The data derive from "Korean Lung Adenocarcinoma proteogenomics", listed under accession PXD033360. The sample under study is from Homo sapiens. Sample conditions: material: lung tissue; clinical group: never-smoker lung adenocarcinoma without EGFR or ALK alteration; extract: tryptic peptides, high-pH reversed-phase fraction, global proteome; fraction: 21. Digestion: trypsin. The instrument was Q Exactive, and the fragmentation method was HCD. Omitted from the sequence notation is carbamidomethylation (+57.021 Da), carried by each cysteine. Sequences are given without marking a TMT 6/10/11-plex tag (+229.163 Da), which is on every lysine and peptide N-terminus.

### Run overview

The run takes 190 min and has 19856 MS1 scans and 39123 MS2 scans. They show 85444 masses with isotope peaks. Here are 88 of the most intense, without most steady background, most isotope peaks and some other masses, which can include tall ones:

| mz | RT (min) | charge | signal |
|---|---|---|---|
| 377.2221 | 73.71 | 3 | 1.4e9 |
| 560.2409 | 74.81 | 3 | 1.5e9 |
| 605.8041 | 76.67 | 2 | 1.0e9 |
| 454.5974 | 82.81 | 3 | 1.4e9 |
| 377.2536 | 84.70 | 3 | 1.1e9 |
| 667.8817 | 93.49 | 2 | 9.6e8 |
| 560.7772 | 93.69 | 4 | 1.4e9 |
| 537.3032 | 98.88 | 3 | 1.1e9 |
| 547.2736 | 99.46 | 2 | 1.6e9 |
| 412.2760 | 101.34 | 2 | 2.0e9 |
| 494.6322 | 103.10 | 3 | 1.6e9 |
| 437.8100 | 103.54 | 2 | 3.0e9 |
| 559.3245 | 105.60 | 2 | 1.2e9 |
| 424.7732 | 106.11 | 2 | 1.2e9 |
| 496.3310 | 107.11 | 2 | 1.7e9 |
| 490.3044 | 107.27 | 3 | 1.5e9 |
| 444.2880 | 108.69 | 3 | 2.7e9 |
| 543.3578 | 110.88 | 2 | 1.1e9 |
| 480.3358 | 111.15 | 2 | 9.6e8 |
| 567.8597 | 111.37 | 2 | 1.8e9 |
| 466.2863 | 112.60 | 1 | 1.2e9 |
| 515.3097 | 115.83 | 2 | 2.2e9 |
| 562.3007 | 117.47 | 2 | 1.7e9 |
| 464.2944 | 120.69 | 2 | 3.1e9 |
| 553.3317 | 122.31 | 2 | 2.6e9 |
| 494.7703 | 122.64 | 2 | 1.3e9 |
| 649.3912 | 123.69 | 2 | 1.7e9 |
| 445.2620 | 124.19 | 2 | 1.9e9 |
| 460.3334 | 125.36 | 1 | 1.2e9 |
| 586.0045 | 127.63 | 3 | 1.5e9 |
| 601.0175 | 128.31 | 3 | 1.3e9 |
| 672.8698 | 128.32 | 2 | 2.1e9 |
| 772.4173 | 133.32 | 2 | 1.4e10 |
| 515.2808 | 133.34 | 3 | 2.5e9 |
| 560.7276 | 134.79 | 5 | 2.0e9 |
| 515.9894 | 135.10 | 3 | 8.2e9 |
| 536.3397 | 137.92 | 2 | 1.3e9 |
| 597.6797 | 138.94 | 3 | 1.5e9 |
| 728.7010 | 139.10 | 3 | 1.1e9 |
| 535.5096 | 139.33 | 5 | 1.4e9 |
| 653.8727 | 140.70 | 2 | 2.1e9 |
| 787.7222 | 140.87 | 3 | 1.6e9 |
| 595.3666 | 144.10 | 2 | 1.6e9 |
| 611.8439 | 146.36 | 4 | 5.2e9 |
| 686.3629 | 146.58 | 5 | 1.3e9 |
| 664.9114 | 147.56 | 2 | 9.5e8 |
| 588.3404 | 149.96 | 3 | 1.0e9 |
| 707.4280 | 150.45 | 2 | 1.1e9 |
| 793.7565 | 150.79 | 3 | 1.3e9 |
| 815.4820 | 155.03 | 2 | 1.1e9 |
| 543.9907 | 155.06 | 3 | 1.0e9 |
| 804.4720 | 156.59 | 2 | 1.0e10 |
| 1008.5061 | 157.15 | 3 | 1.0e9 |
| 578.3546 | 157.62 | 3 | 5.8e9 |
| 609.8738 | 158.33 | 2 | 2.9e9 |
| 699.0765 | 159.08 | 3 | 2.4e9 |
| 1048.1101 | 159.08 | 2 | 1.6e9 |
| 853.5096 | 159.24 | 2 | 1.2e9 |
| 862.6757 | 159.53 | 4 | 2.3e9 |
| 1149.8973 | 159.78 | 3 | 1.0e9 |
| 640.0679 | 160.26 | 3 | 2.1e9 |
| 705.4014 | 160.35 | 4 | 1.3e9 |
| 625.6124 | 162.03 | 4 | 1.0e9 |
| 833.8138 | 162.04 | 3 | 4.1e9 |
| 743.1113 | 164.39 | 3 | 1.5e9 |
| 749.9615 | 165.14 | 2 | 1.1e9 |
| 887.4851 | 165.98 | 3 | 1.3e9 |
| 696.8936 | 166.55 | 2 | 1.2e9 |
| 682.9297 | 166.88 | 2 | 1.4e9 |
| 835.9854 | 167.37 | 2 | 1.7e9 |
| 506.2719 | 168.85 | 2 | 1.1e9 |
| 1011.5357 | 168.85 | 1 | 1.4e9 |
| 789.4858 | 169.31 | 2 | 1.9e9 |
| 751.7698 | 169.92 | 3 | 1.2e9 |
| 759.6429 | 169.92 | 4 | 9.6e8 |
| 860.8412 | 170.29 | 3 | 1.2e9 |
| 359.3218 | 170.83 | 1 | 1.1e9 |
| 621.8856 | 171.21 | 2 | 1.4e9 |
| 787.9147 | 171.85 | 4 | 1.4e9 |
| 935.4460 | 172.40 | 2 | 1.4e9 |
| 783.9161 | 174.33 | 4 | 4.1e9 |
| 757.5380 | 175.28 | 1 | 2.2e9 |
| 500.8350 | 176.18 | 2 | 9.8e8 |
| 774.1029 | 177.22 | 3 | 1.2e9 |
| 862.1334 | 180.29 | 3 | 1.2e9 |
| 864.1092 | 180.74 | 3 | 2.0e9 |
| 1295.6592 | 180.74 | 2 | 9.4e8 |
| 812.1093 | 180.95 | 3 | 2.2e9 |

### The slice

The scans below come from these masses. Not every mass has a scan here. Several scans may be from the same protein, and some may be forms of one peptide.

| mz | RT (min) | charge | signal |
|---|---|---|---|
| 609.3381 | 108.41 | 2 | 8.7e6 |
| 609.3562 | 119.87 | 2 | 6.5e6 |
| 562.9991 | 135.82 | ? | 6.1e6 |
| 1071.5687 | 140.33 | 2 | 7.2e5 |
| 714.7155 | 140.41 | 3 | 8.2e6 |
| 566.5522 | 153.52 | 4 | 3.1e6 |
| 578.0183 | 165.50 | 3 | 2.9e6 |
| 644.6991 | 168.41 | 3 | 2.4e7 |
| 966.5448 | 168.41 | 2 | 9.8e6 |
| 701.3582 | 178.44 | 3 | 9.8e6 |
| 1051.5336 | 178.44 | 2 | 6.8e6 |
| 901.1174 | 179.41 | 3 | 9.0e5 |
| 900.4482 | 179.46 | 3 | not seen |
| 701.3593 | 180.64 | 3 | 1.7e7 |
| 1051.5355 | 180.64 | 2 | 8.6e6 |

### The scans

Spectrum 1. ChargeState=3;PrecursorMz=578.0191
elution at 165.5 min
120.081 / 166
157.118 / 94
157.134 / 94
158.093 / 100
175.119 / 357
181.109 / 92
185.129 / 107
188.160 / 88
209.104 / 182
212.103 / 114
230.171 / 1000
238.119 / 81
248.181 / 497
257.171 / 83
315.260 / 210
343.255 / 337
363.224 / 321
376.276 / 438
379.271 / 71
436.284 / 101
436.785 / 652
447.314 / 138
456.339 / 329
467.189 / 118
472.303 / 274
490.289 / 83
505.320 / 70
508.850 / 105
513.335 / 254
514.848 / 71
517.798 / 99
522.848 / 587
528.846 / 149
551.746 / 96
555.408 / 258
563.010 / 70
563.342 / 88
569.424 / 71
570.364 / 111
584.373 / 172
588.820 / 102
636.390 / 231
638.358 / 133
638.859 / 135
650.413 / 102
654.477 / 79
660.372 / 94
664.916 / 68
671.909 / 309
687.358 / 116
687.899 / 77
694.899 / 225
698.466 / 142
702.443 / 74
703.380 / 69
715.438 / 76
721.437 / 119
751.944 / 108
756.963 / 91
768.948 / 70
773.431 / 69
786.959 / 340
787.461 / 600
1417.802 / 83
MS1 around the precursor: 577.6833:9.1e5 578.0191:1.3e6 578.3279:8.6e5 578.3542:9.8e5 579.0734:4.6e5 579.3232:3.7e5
Fragment ions: 230.171 is tag ion, 315.260 is a1, 343.255 is b1, 376.276 is y1, 456.339 is b2, 505.320 is y2, 517.798 is y6++, 569.424 is b3, 638.859 is y8++, 698.466 is b4, 773.431 is y4-NH3
Proposed peptides: {"LIIEMLEREK": 0.99}
From: Microtubule-actin cross-linking factor 1, isoforms 1/2/3/4/5 (MACF1, Q9UPN3)

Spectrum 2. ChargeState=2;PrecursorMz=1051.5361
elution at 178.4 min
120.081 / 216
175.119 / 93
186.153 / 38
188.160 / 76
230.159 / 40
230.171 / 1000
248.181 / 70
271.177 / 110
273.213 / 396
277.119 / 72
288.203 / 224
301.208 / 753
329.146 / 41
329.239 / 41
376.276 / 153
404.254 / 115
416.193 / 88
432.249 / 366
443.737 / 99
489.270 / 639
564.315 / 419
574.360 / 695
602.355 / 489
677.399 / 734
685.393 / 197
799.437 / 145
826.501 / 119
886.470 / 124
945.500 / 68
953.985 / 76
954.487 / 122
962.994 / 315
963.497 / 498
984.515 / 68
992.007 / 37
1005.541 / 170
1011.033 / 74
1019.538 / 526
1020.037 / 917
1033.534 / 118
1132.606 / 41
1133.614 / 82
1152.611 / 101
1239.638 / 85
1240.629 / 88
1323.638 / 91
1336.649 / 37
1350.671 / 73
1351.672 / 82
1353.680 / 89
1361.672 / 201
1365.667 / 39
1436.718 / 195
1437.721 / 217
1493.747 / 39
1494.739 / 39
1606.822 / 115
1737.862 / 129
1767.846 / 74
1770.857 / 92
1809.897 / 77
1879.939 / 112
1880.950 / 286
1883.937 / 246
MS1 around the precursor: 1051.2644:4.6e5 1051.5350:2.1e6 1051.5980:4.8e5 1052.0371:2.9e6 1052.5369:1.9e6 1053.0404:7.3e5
Fragment ions: 120.081 is immonium F, 230.171 is tag ion, 271.177 is y2-NH3, 273.213 is a1, 288.203 is y2, 301.208 is b1, 329.146 is internal VND, 404.254 is a2, 432.249 is b2, 489.270 is b3, 564.315 is y4, 574.360 is a4, 602.355 is b4, 677.399 is y5, 685.393 is b5-CH4SO, 799.437 is b6-CH4SO, 886.470 is b7-CH4SO, 1005.541 is y8, 1019.538 is p-CH4SO++, 1020.037 is p-CH4SO++ 13C, 1033.534 is b8-CH4SO, 1132.606 is b9-CH4SO, 1152.611 is y9, 1239.638 is y10, 1336.649 is y11-NH3, 1353.680 is y11, 1361.672 is b11-CH4SO, 1436.718 is y12-CH4SO, 1437.721 is y12-CH4SO 13C, 1606.822 is y14-CH4SO, 1737.862 is y15-CH4SO
Proposed peptides: {"AMGIM[Oxidation]NSFVNDIFERI": 0.99}
From: Histone H2B type 1-J (H2BC11, P06899) (or a close relative)

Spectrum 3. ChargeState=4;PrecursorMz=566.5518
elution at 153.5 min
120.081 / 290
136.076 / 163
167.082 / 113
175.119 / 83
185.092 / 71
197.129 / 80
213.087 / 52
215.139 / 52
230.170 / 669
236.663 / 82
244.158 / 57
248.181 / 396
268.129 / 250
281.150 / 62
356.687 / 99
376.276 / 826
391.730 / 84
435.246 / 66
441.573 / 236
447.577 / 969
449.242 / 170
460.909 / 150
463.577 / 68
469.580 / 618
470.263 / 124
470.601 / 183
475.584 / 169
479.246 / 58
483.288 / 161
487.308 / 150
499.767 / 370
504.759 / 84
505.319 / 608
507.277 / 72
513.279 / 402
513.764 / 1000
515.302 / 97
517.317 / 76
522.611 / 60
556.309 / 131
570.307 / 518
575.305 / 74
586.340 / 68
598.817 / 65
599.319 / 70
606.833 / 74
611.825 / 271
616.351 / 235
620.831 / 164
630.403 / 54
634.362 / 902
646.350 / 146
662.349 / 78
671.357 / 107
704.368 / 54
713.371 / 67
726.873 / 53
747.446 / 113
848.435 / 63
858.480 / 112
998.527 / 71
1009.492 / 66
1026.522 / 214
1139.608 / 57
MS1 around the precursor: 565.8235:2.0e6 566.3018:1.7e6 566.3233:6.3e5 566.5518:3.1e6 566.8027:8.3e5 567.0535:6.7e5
Fragment ions: 120.081 is immonium F, 136.076 is immonium Y, 197.129 is internal LT-H2O, 215.139 is internal LT, 230.170 is tag ion, 244.158 is y2-H2O++, 376.276 is y1, 449.242 is b5++, 483.288 is b2-NH3, 487.308 is y2-H2O, 504.759 is b6-H2O++, 505.319 is y2, 513.764 is b6++, 570.307 is b7++, 611.825 is b8-H2O++, 616.351 is y3-H2O, 620.831 is b8++, 634.362 is y3, 646.350 is b3-NH3, 747.446 is y4, 858.480 is y5-H2O, 998.527 is a6, 1009.492 is b6-NH3, 1026.522 is b6, 1139.608 is b7
Proposed peptides: {"RNYFSELTM[Oxidation]ELEEK": 0.90}
From: Microtubule-actin cross-linking factor 1, isoforms 1/2/3/4/5 (MACF1, Q9UPN3)

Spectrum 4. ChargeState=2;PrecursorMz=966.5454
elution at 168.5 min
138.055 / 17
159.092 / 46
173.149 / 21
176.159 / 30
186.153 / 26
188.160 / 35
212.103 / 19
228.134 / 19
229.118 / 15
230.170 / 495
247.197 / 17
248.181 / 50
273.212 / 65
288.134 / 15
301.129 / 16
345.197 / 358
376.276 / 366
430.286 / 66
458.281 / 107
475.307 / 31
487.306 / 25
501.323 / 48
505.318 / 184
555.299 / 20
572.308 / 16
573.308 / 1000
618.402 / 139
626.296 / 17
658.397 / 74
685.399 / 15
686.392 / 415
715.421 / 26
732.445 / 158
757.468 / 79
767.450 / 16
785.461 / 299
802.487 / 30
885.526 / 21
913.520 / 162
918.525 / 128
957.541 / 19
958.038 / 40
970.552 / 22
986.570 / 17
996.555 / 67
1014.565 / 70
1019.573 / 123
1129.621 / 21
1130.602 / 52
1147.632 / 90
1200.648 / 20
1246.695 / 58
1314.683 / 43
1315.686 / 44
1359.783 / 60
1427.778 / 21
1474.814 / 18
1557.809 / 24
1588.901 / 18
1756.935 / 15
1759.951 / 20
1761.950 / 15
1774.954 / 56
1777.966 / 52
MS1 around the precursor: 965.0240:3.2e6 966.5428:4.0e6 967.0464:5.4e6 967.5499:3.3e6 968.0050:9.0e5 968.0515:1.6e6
Fragment ions: 159.092 is immonium W, 228.134 is internal VQ, 229.118 is internal LD, 230.170 is tag ion, 288.134 is internal TW, 301.129 is internal WN, 345.197 is b1, 376.276 is y1, 430.286 is a2, 458.281 is b2, 487.306 is y2-H2O, 505.318 is y2, 555.299 is b3-H2O, 573.308 is b3, 618.402 is y3, 658.397 is a4, 686.392 is b4, 715.421 is y4-NH3, 732.445 is y4, 757.468 is a5, 767.450 is b5-H2O, 785.461 is b5, 885.526 is a6, 913.520 is b6, 918.525 is y5, 957.541 is p-H2O++, 958.038 is p-NH3++, 986.570 is a7, 996.555 is b7-H2O, 1014.565 is b7, 1019.573 is y6, 1129.621 is y7-H2O, 1130.602 is y7-NH3, 1147.632 is y7, 1200.648 is b8, 1246.695 is y8, 1314.683 is b9, 1315.686 is b9 13C, 1359.783 is y9, 1427.778 is b10, 1474.814 is y10
Proposed peptides: {"DLDLVQTWNLEK": 0.99}
From: Microtubule-actin cross-linking factor 1, isoforms 1/2/3/4/5 (MACF1, Q9UPN3)

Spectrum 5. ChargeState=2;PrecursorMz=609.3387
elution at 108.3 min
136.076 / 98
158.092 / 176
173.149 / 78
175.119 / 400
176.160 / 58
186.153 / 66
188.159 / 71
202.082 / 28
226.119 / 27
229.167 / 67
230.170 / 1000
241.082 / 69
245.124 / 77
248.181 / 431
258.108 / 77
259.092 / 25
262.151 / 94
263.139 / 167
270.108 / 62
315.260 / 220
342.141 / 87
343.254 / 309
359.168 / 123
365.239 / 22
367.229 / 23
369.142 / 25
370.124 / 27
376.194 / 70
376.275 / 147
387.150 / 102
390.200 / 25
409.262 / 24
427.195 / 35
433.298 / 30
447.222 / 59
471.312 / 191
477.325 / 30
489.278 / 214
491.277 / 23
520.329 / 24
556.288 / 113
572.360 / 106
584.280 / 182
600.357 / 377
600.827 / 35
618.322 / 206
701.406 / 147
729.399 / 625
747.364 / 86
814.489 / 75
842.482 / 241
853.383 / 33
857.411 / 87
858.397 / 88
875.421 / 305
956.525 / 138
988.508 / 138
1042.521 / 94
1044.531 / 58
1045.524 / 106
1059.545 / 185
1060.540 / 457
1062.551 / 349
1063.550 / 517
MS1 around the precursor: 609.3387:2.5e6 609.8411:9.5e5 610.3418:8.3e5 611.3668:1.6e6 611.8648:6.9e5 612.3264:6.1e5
Fragment ions: 158.092 is y1-NH3, 175.119 is y1, 202.082 is internal NS, 230.170 is tag ion, 241.082 is internal EE-H2O, 245.124 is y2-NH3, 258.108 is internal QE, 259.092 is internal EE, 262.151 is y2, 315.260 is a1, 343.254 is b1, 359.168 is y3-NH3, 369.142 is internal QEE-H2O, 376.194 is y3, 387.150 is internal QEE, 471.312 is b2, 489.278 is y4, 572.360 is a3, 600.357 is b3, 600.827 is p-NH3++, 618.322 is y5, 701.406 is a4, 729.399 is b4, 747.364 is y6, 814.489 is a5, 842.482 is b5, 857.411 is y7-H2O, 858.397 is y7-NH3, 875.421 is y7, 956.525 is b6
Proposed peptides: {"IQEELNSR": 0.99}
From: Microtubule-actin cross-linking factor 1, isoforms 1/2/3/4/5 (MACF1, Q9UPN3)

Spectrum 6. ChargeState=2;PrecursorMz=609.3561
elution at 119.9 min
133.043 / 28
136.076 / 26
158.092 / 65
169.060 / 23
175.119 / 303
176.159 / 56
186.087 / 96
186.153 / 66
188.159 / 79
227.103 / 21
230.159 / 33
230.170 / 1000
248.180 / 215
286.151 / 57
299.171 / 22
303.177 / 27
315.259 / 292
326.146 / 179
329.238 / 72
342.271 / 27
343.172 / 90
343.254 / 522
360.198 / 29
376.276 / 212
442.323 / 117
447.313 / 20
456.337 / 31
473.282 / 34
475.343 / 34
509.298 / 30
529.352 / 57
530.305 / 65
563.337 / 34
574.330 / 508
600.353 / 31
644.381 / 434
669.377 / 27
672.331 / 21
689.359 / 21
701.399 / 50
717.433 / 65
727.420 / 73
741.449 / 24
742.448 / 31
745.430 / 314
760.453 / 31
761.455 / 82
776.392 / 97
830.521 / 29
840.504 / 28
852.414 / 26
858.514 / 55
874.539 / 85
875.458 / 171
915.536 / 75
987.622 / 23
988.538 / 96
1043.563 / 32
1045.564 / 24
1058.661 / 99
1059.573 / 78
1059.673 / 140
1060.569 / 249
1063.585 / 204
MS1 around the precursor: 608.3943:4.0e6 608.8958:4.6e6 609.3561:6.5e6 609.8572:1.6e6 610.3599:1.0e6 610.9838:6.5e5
Fragment ions: 158.092 is y1-NH3, 175.119 is y1, 186.087 is internal GQ, 230.170 is tag ion, 286.151 is y2-NH3, 299.171 is internal IGQ, 303.177 is y2, 315.259 is a1, 343.172 is y3-NH3, 343.254 is b1, 360.198 is y3, 442.323 is b2, 473.282 is y4, 529.352 is b3, 574.330 is y5, 600.353 is p-H2O++, 644.381 is b4, 672.331 is y6-NH3, 689.359 is y6, 717.433 is a5, 727.420 is b5-H2O, 745.430 is b5, 776.392 is y7, 830.521 is a6, 840.504 is b6-H2O, 858.514 is b6, 875.458 is y8, 915.536 is b7
Proposed peptides: {"LVSDTIGQR": 0.99}
From: Microtubule-actin cross-linking factor 1, isoforms 1/2/3/4/5 (MACF1, Q9UPN3)

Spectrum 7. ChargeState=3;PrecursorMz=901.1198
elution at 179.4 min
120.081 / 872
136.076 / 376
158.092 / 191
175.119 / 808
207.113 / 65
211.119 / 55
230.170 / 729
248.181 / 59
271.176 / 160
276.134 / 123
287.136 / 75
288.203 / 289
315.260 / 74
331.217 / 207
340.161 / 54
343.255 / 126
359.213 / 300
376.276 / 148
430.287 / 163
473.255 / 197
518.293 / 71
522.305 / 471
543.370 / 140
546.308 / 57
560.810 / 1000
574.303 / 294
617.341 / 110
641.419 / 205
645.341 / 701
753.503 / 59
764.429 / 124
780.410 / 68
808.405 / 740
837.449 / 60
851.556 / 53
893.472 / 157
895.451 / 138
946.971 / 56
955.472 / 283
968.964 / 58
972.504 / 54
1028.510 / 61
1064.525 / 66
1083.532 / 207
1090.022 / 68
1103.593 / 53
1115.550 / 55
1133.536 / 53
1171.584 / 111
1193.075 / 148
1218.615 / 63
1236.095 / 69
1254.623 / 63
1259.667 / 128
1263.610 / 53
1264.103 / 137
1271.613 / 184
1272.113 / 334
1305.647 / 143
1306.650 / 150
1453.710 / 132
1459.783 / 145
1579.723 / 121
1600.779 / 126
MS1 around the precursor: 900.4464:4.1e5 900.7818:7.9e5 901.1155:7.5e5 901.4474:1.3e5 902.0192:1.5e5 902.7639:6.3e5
Fragment ions: 120.081 is immonium F, 136.076 is immonium Y, 158.092 is y1-NH3, 175.119 is y1, 230.170 is tag ion, 271.176 is y2-NH3, 276.134 is internal FQ, 287.136 is internal NTA, 288.203 is y2, 331.217 is a1, 359.213 is b1, 473.255 is b2, 522.305 is y4, 546.308 is a3, 560.810 is y9++, 574.303 is b3, 617.341 is a4, 645.341 is b4, 764.429 is y6, 780.410 is a5, 808.405 is b5, 893.472 is y7, 955.472 is b6, 1083.532 is b7, 1103.593 is y9-NH3, 1218.615 is y10-NH3, 1305.647 is y11-NH3, 1306.650 is y11-NH3 13C, 1579.723 is b11
Proposed peptides: {"ENTAYFQFFSDARELESFLR at M+2": 0.98}
From: Microtubule-actin cross-linking factor 1, isoforms 1/2/3/4/5 (MACF1, Q9UPN3)

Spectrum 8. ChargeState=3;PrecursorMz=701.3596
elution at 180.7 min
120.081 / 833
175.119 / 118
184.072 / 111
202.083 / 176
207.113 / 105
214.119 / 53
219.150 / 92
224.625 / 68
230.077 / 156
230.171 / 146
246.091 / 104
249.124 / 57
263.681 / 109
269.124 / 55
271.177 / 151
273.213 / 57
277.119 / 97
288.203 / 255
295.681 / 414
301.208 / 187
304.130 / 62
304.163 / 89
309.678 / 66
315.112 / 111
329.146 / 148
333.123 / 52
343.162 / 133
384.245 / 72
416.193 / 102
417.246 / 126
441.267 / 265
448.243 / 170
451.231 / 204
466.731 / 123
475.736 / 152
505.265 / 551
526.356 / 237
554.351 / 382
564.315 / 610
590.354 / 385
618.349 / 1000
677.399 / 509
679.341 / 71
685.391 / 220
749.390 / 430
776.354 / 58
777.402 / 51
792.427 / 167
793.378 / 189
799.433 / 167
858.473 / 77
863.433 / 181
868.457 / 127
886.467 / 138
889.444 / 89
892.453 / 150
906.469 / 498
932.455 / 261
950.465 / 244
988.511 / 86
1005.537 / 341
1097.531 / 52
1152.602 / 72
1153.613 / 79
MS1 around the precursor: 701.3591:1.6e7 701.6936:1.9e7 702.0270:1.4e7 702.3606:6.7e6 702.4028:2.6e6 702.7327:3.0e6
The same neutral mass as scan 2, in a different charge state, but 2 min later. A modification may sit on another residue here, which would move the fragments between the two sites. Recurring here: scan 2's b1, y2, y4, y5, y8 and y9.
Fragment ions: 120.081 is immonium F, 184.072 is internal NS-H2O, 202.083 is internal NS, 214.119 is internal VN, 230.077 is internal ND, 230.171 is tag ion, 246.091 is internal MN, 249.124 is internal FE-CO, 271.177 is y2-NH3, 273.213 is a1, 277.119 is internal FE, 288.203 is y2, 301.208 is b1, 315.112 is internal MNS-H2O, 329.146 is internal VND, 333.123 is internal MNS, 343.162 is internal NDI, 384.245 is b2-CH4SO, 417.246 is y3, 441.267 is b3-CH4SO, 448.243 is b2, 505.265 is b3, 554.351 is b4-CH4SO, 564.315 is y4, 590.354 is a4, 618.349 is b4, 677.399 is y5, 685.391 is b5-CH4SO, 749.390 is b5, 792.427 is y6, 799.433 is b6-CH4SO, 863.433 is b6, 886.467 is b7-CH4SO, 889.444 is y7-NH3, 906.469 is y7, 932.455 is b7-H2O, 950.465 is b7, 988.511 is y8-NH3, 1005.537 is y8, 1097.531 is b8, 1152.602 is y9, 1153.613 is y9 13C
Proposed peptides: {"AM[Oxidation]GIMNSFVNDIFERI": 0.99}
From: Histone H2B type 1-J (H2BC11, P06899) (or a close relative)

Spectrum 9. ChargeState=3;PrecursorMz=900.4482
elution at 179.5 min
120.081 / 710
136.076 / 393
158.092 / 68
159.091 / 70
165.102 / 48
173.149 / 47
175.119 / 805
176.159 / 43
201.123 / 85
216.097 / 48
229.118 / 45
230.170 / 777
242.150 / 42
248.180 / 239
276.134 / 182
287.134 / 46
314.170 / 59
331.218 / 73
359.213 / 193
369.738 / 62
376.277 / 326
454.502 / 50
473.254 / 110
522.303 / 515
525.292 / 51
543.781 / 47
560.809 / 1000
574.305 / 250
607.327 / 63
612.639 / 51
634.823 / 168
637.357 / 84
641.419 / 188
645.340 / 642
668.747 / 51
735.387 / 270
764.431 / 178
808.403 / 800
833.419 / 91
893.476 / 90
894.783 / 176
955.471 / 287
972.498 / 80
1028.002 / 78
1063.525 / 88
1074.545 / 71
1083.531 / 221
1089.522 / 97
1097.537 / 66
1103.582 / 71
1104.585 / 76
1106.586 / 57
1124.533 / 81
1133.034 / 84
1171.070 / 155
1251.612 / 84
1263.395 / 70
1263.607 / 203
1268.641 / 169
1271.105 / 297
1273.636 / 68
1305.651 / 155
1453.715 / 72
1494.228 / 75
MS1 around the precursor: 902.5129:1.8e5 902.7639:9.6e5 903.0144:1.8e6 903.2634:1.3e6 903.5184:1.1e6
Fragment ions: 120.081 is immonium F, 136.076 is immonium Y, 158.092 is y1-NH3, 175.119 is y1, 216.097 is internal NT, 230.170 is tag ion, 276.134 is internal FQ, 287.134 is internal NTA, 331.218 is a1, 359.213 is b1, 473.254 is b2, 522.303 is y4, 525.292 is y8++, 560.809 is y9++, 574.305 is b3, 645.340 is b4, 764.431 is y6, 808.403 is b5, 893.476 is y7, 955.471 is b6, 1028.002 is y16++, 1063.525 is y17++, 1083.531 is b7, 1089.522 is b16++, 1103.582 is y9-NH3, 1104.585 is y9-NH3 13C, 1124.533 is b17-NH3++, 1133.034 is b17++, 1171.070 is y19++, 1305.651 is y11-NH3
Proposed peptides: {"ENTAYFQFFSDARELESFLR": 0.99}
From: Microtubule-actin cross-linking factor 1, isoforms 1/2/3/4/5 (MACF1, Q9UPN3)

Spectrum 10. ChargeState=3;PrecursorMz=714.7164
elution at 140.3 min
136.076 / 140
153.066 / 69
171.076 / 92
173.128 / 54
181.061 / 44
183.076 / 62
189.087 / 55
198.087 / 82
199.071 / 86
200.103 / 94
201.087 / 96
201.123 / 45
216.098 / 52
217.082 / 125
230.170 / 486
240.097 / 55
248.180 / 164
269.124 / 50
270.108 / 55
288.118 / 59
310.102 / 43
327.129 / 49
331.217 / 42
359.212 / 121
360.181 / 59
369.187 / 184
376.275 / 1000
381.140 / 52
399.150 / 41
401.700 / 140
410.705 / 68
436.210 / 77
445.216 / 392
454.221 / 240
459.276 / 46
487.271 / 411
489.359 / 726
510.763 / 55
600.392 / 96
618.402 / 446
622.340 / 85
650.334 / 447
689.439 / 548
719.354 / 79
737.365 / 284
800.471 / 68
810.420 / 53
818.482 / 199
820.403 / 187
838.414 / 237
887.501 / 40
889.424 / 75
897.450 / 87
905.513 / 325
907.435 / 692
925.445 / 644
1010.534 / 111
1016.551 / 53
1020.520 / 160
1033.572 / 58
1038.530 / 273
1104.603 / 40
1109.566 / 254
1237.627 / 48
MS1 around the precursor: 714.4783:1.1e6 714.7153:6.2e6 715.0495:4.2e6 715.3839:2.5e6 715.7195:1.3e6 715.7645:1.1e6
Fragment ions: 136.076 is immonium Y, 171.076 is internal ST-H2O, 173.128 is internal SL-CO, 183.076 is internal EA-H2O, 189.087 is internal ST, 198.087 is internal QS-H2O, 199.071 is internal SE-H2O, 200.103 is internal AQ, 201.087 is internal EA, 201.123 is internal SL, 216.098 is internal QS, 217.082 is internal SE, 230.170 is tag ion, 270.108 is internal SEA-H2O, 288.118 is internal SEA, 331.217 is a1, 359.212 is b1, 376.275 is y1, 459.276 is a2, 487.271 is b2, 489.359 is y2, 600.392 is y3-H2O, 618.402 is y3, 622.340 is a3, 650.334 is b3, 689.439 is y4, 719.354 is b4-H2O, 737.365 is b4, 800.471 is y5-H2O, 810.420 is a5, 818.482 is y5, 820.403 is b5-H2O, 838.414 is b5, 887.501 is y6-H2O, 897.450 is a6, 905.513 is y6, 907.435 is b6-H2O, 925.445 is b6, 1010.534 is a7, 1016.551 is y7-NH3, 1020.520 is b7-H2O, 1033.572 is y7, 1038.530 is b7, 1104.603 is y8, 1109.566 is b8, 1237.627 is b9
Proposed peptides: {"EQYSTSLAQSEAELK": 0.99}
From: Microtubule-actin cross-linking factor 1, isoforms 1/2/3/4/5 (MACF1, Q9UPN3)

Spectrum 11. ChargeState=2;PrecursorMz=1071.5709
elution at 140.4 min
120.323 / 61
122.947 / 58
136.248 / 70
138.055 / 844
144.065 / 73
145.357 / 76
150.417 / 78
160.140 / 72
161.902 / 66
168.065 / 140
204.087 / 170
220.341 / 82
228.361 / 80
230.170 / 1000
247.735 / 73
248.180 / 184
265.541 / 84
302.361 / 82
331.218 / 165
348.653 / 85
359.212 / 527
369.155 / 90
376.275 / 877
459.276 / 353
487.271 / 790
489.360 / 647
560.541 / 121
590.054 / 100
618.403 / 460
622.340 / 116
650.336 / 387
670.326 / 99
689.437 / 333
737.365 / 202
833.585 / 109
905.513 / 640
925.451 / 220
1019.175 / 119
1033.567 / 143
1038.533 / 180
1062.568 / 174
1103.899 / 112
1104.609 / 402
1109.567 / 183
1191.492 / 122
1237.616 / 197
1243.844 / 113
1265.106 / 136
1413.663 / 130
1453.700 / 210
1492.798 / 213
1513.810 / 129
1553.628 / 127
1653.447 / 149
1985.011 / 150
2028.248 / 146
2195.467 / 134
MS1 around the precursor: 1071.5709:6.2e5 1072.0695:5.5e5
Same neutral mass as scan 10, at another charge and at about the same time. Shared peaks include scan 10's b9, y1, y2, y3, y4, y6, y7 and y8.
Fragment ions: 230.170 is tag ion, 331.218 is a1, 359.212 is b1, 376.275 is y1, 459.276 is a2, 487.271 is b2, 489.360 is y2, 618.403 is y3, 622.340 is a3, 650.336 is b3, 689.437 is y4, 737.365 is b4, 905.513 is y6, 925.451 is b6, 1033.567 is y7, 1038.533 is b7, 1062.568 is p-H2O++, 1104.609 is y8, 1109.567 is b8, 1237.616 is b9, 1453.700 is b11, 1492.798 is y12
Proposed peptides: {"EQYSTSLAQSEAELK": 0.99}
From: Microtubule-actin cross-linking factor 1, isoforms 1/2/3/4/5 (MACF1, Q9UPN3)

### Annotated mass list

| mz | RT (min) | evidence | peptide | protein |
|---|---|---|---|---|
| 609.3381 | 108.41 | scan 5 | IQEELNSR | MACF1 |
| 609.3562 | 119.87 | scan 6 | LVSDTIGQR | MACF1 |
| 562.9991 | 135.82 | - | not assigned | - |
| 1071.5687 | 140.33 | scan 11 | EQYSTSLAQSEAELK | MACF1 |
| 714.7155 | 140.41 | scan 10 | EQYSTSLAQSEAELK | MACF1 |
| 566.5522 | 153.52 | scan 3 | RNYFSELTM[Oxidation]ELEEK | MACF1 |
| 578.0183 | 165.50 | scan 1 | LIIEMLEREK | MACF1 |
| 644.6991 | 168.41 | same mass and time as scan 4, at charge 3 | DLDLVQTWNLEK | MACF1 |
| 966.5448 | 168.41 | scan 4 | DLDLVQTWNLEK | MACF1 |
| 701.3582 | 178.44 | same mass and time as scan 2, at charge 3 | AMGIM[Oxidation]NSFVNDIFERI | H2BC11 (or a close relative) |
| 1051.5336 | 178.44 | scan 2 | AMGIM[Oxidation]NSFVNDIFERI | H2BC11 (or a close relative) |
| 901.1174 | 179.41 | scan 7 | ENTAYFQFFSDARELESFLR at M+2 | MACF1 |
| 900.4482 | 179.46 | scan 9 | ENTAYFQFFSDARELESFLR | MACF1 |
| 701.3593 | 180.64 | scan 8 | AM[Oxidation]GIMNSFVNDIFERI | H2BC11 (or a close relative) |
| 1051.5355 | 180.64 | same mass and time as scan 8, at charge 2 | AM[Oxidation]GIMNSFVNDIFERI | H2BC11 (or a close relative) |

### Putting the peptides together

- Scans 1, 3, 4, 5, 6, 7, 9, 10 and 11: 7 peptides of Microtubule-actin cross-linking factor 1, isoforms 1/2/3/4/5 (MACF1, Q9UPN3). These scans cover residues 408-417, 719-732, 784-803, 966-977, 3861-3875, 4550-4557 and 5654-5662 of its 7388 residues.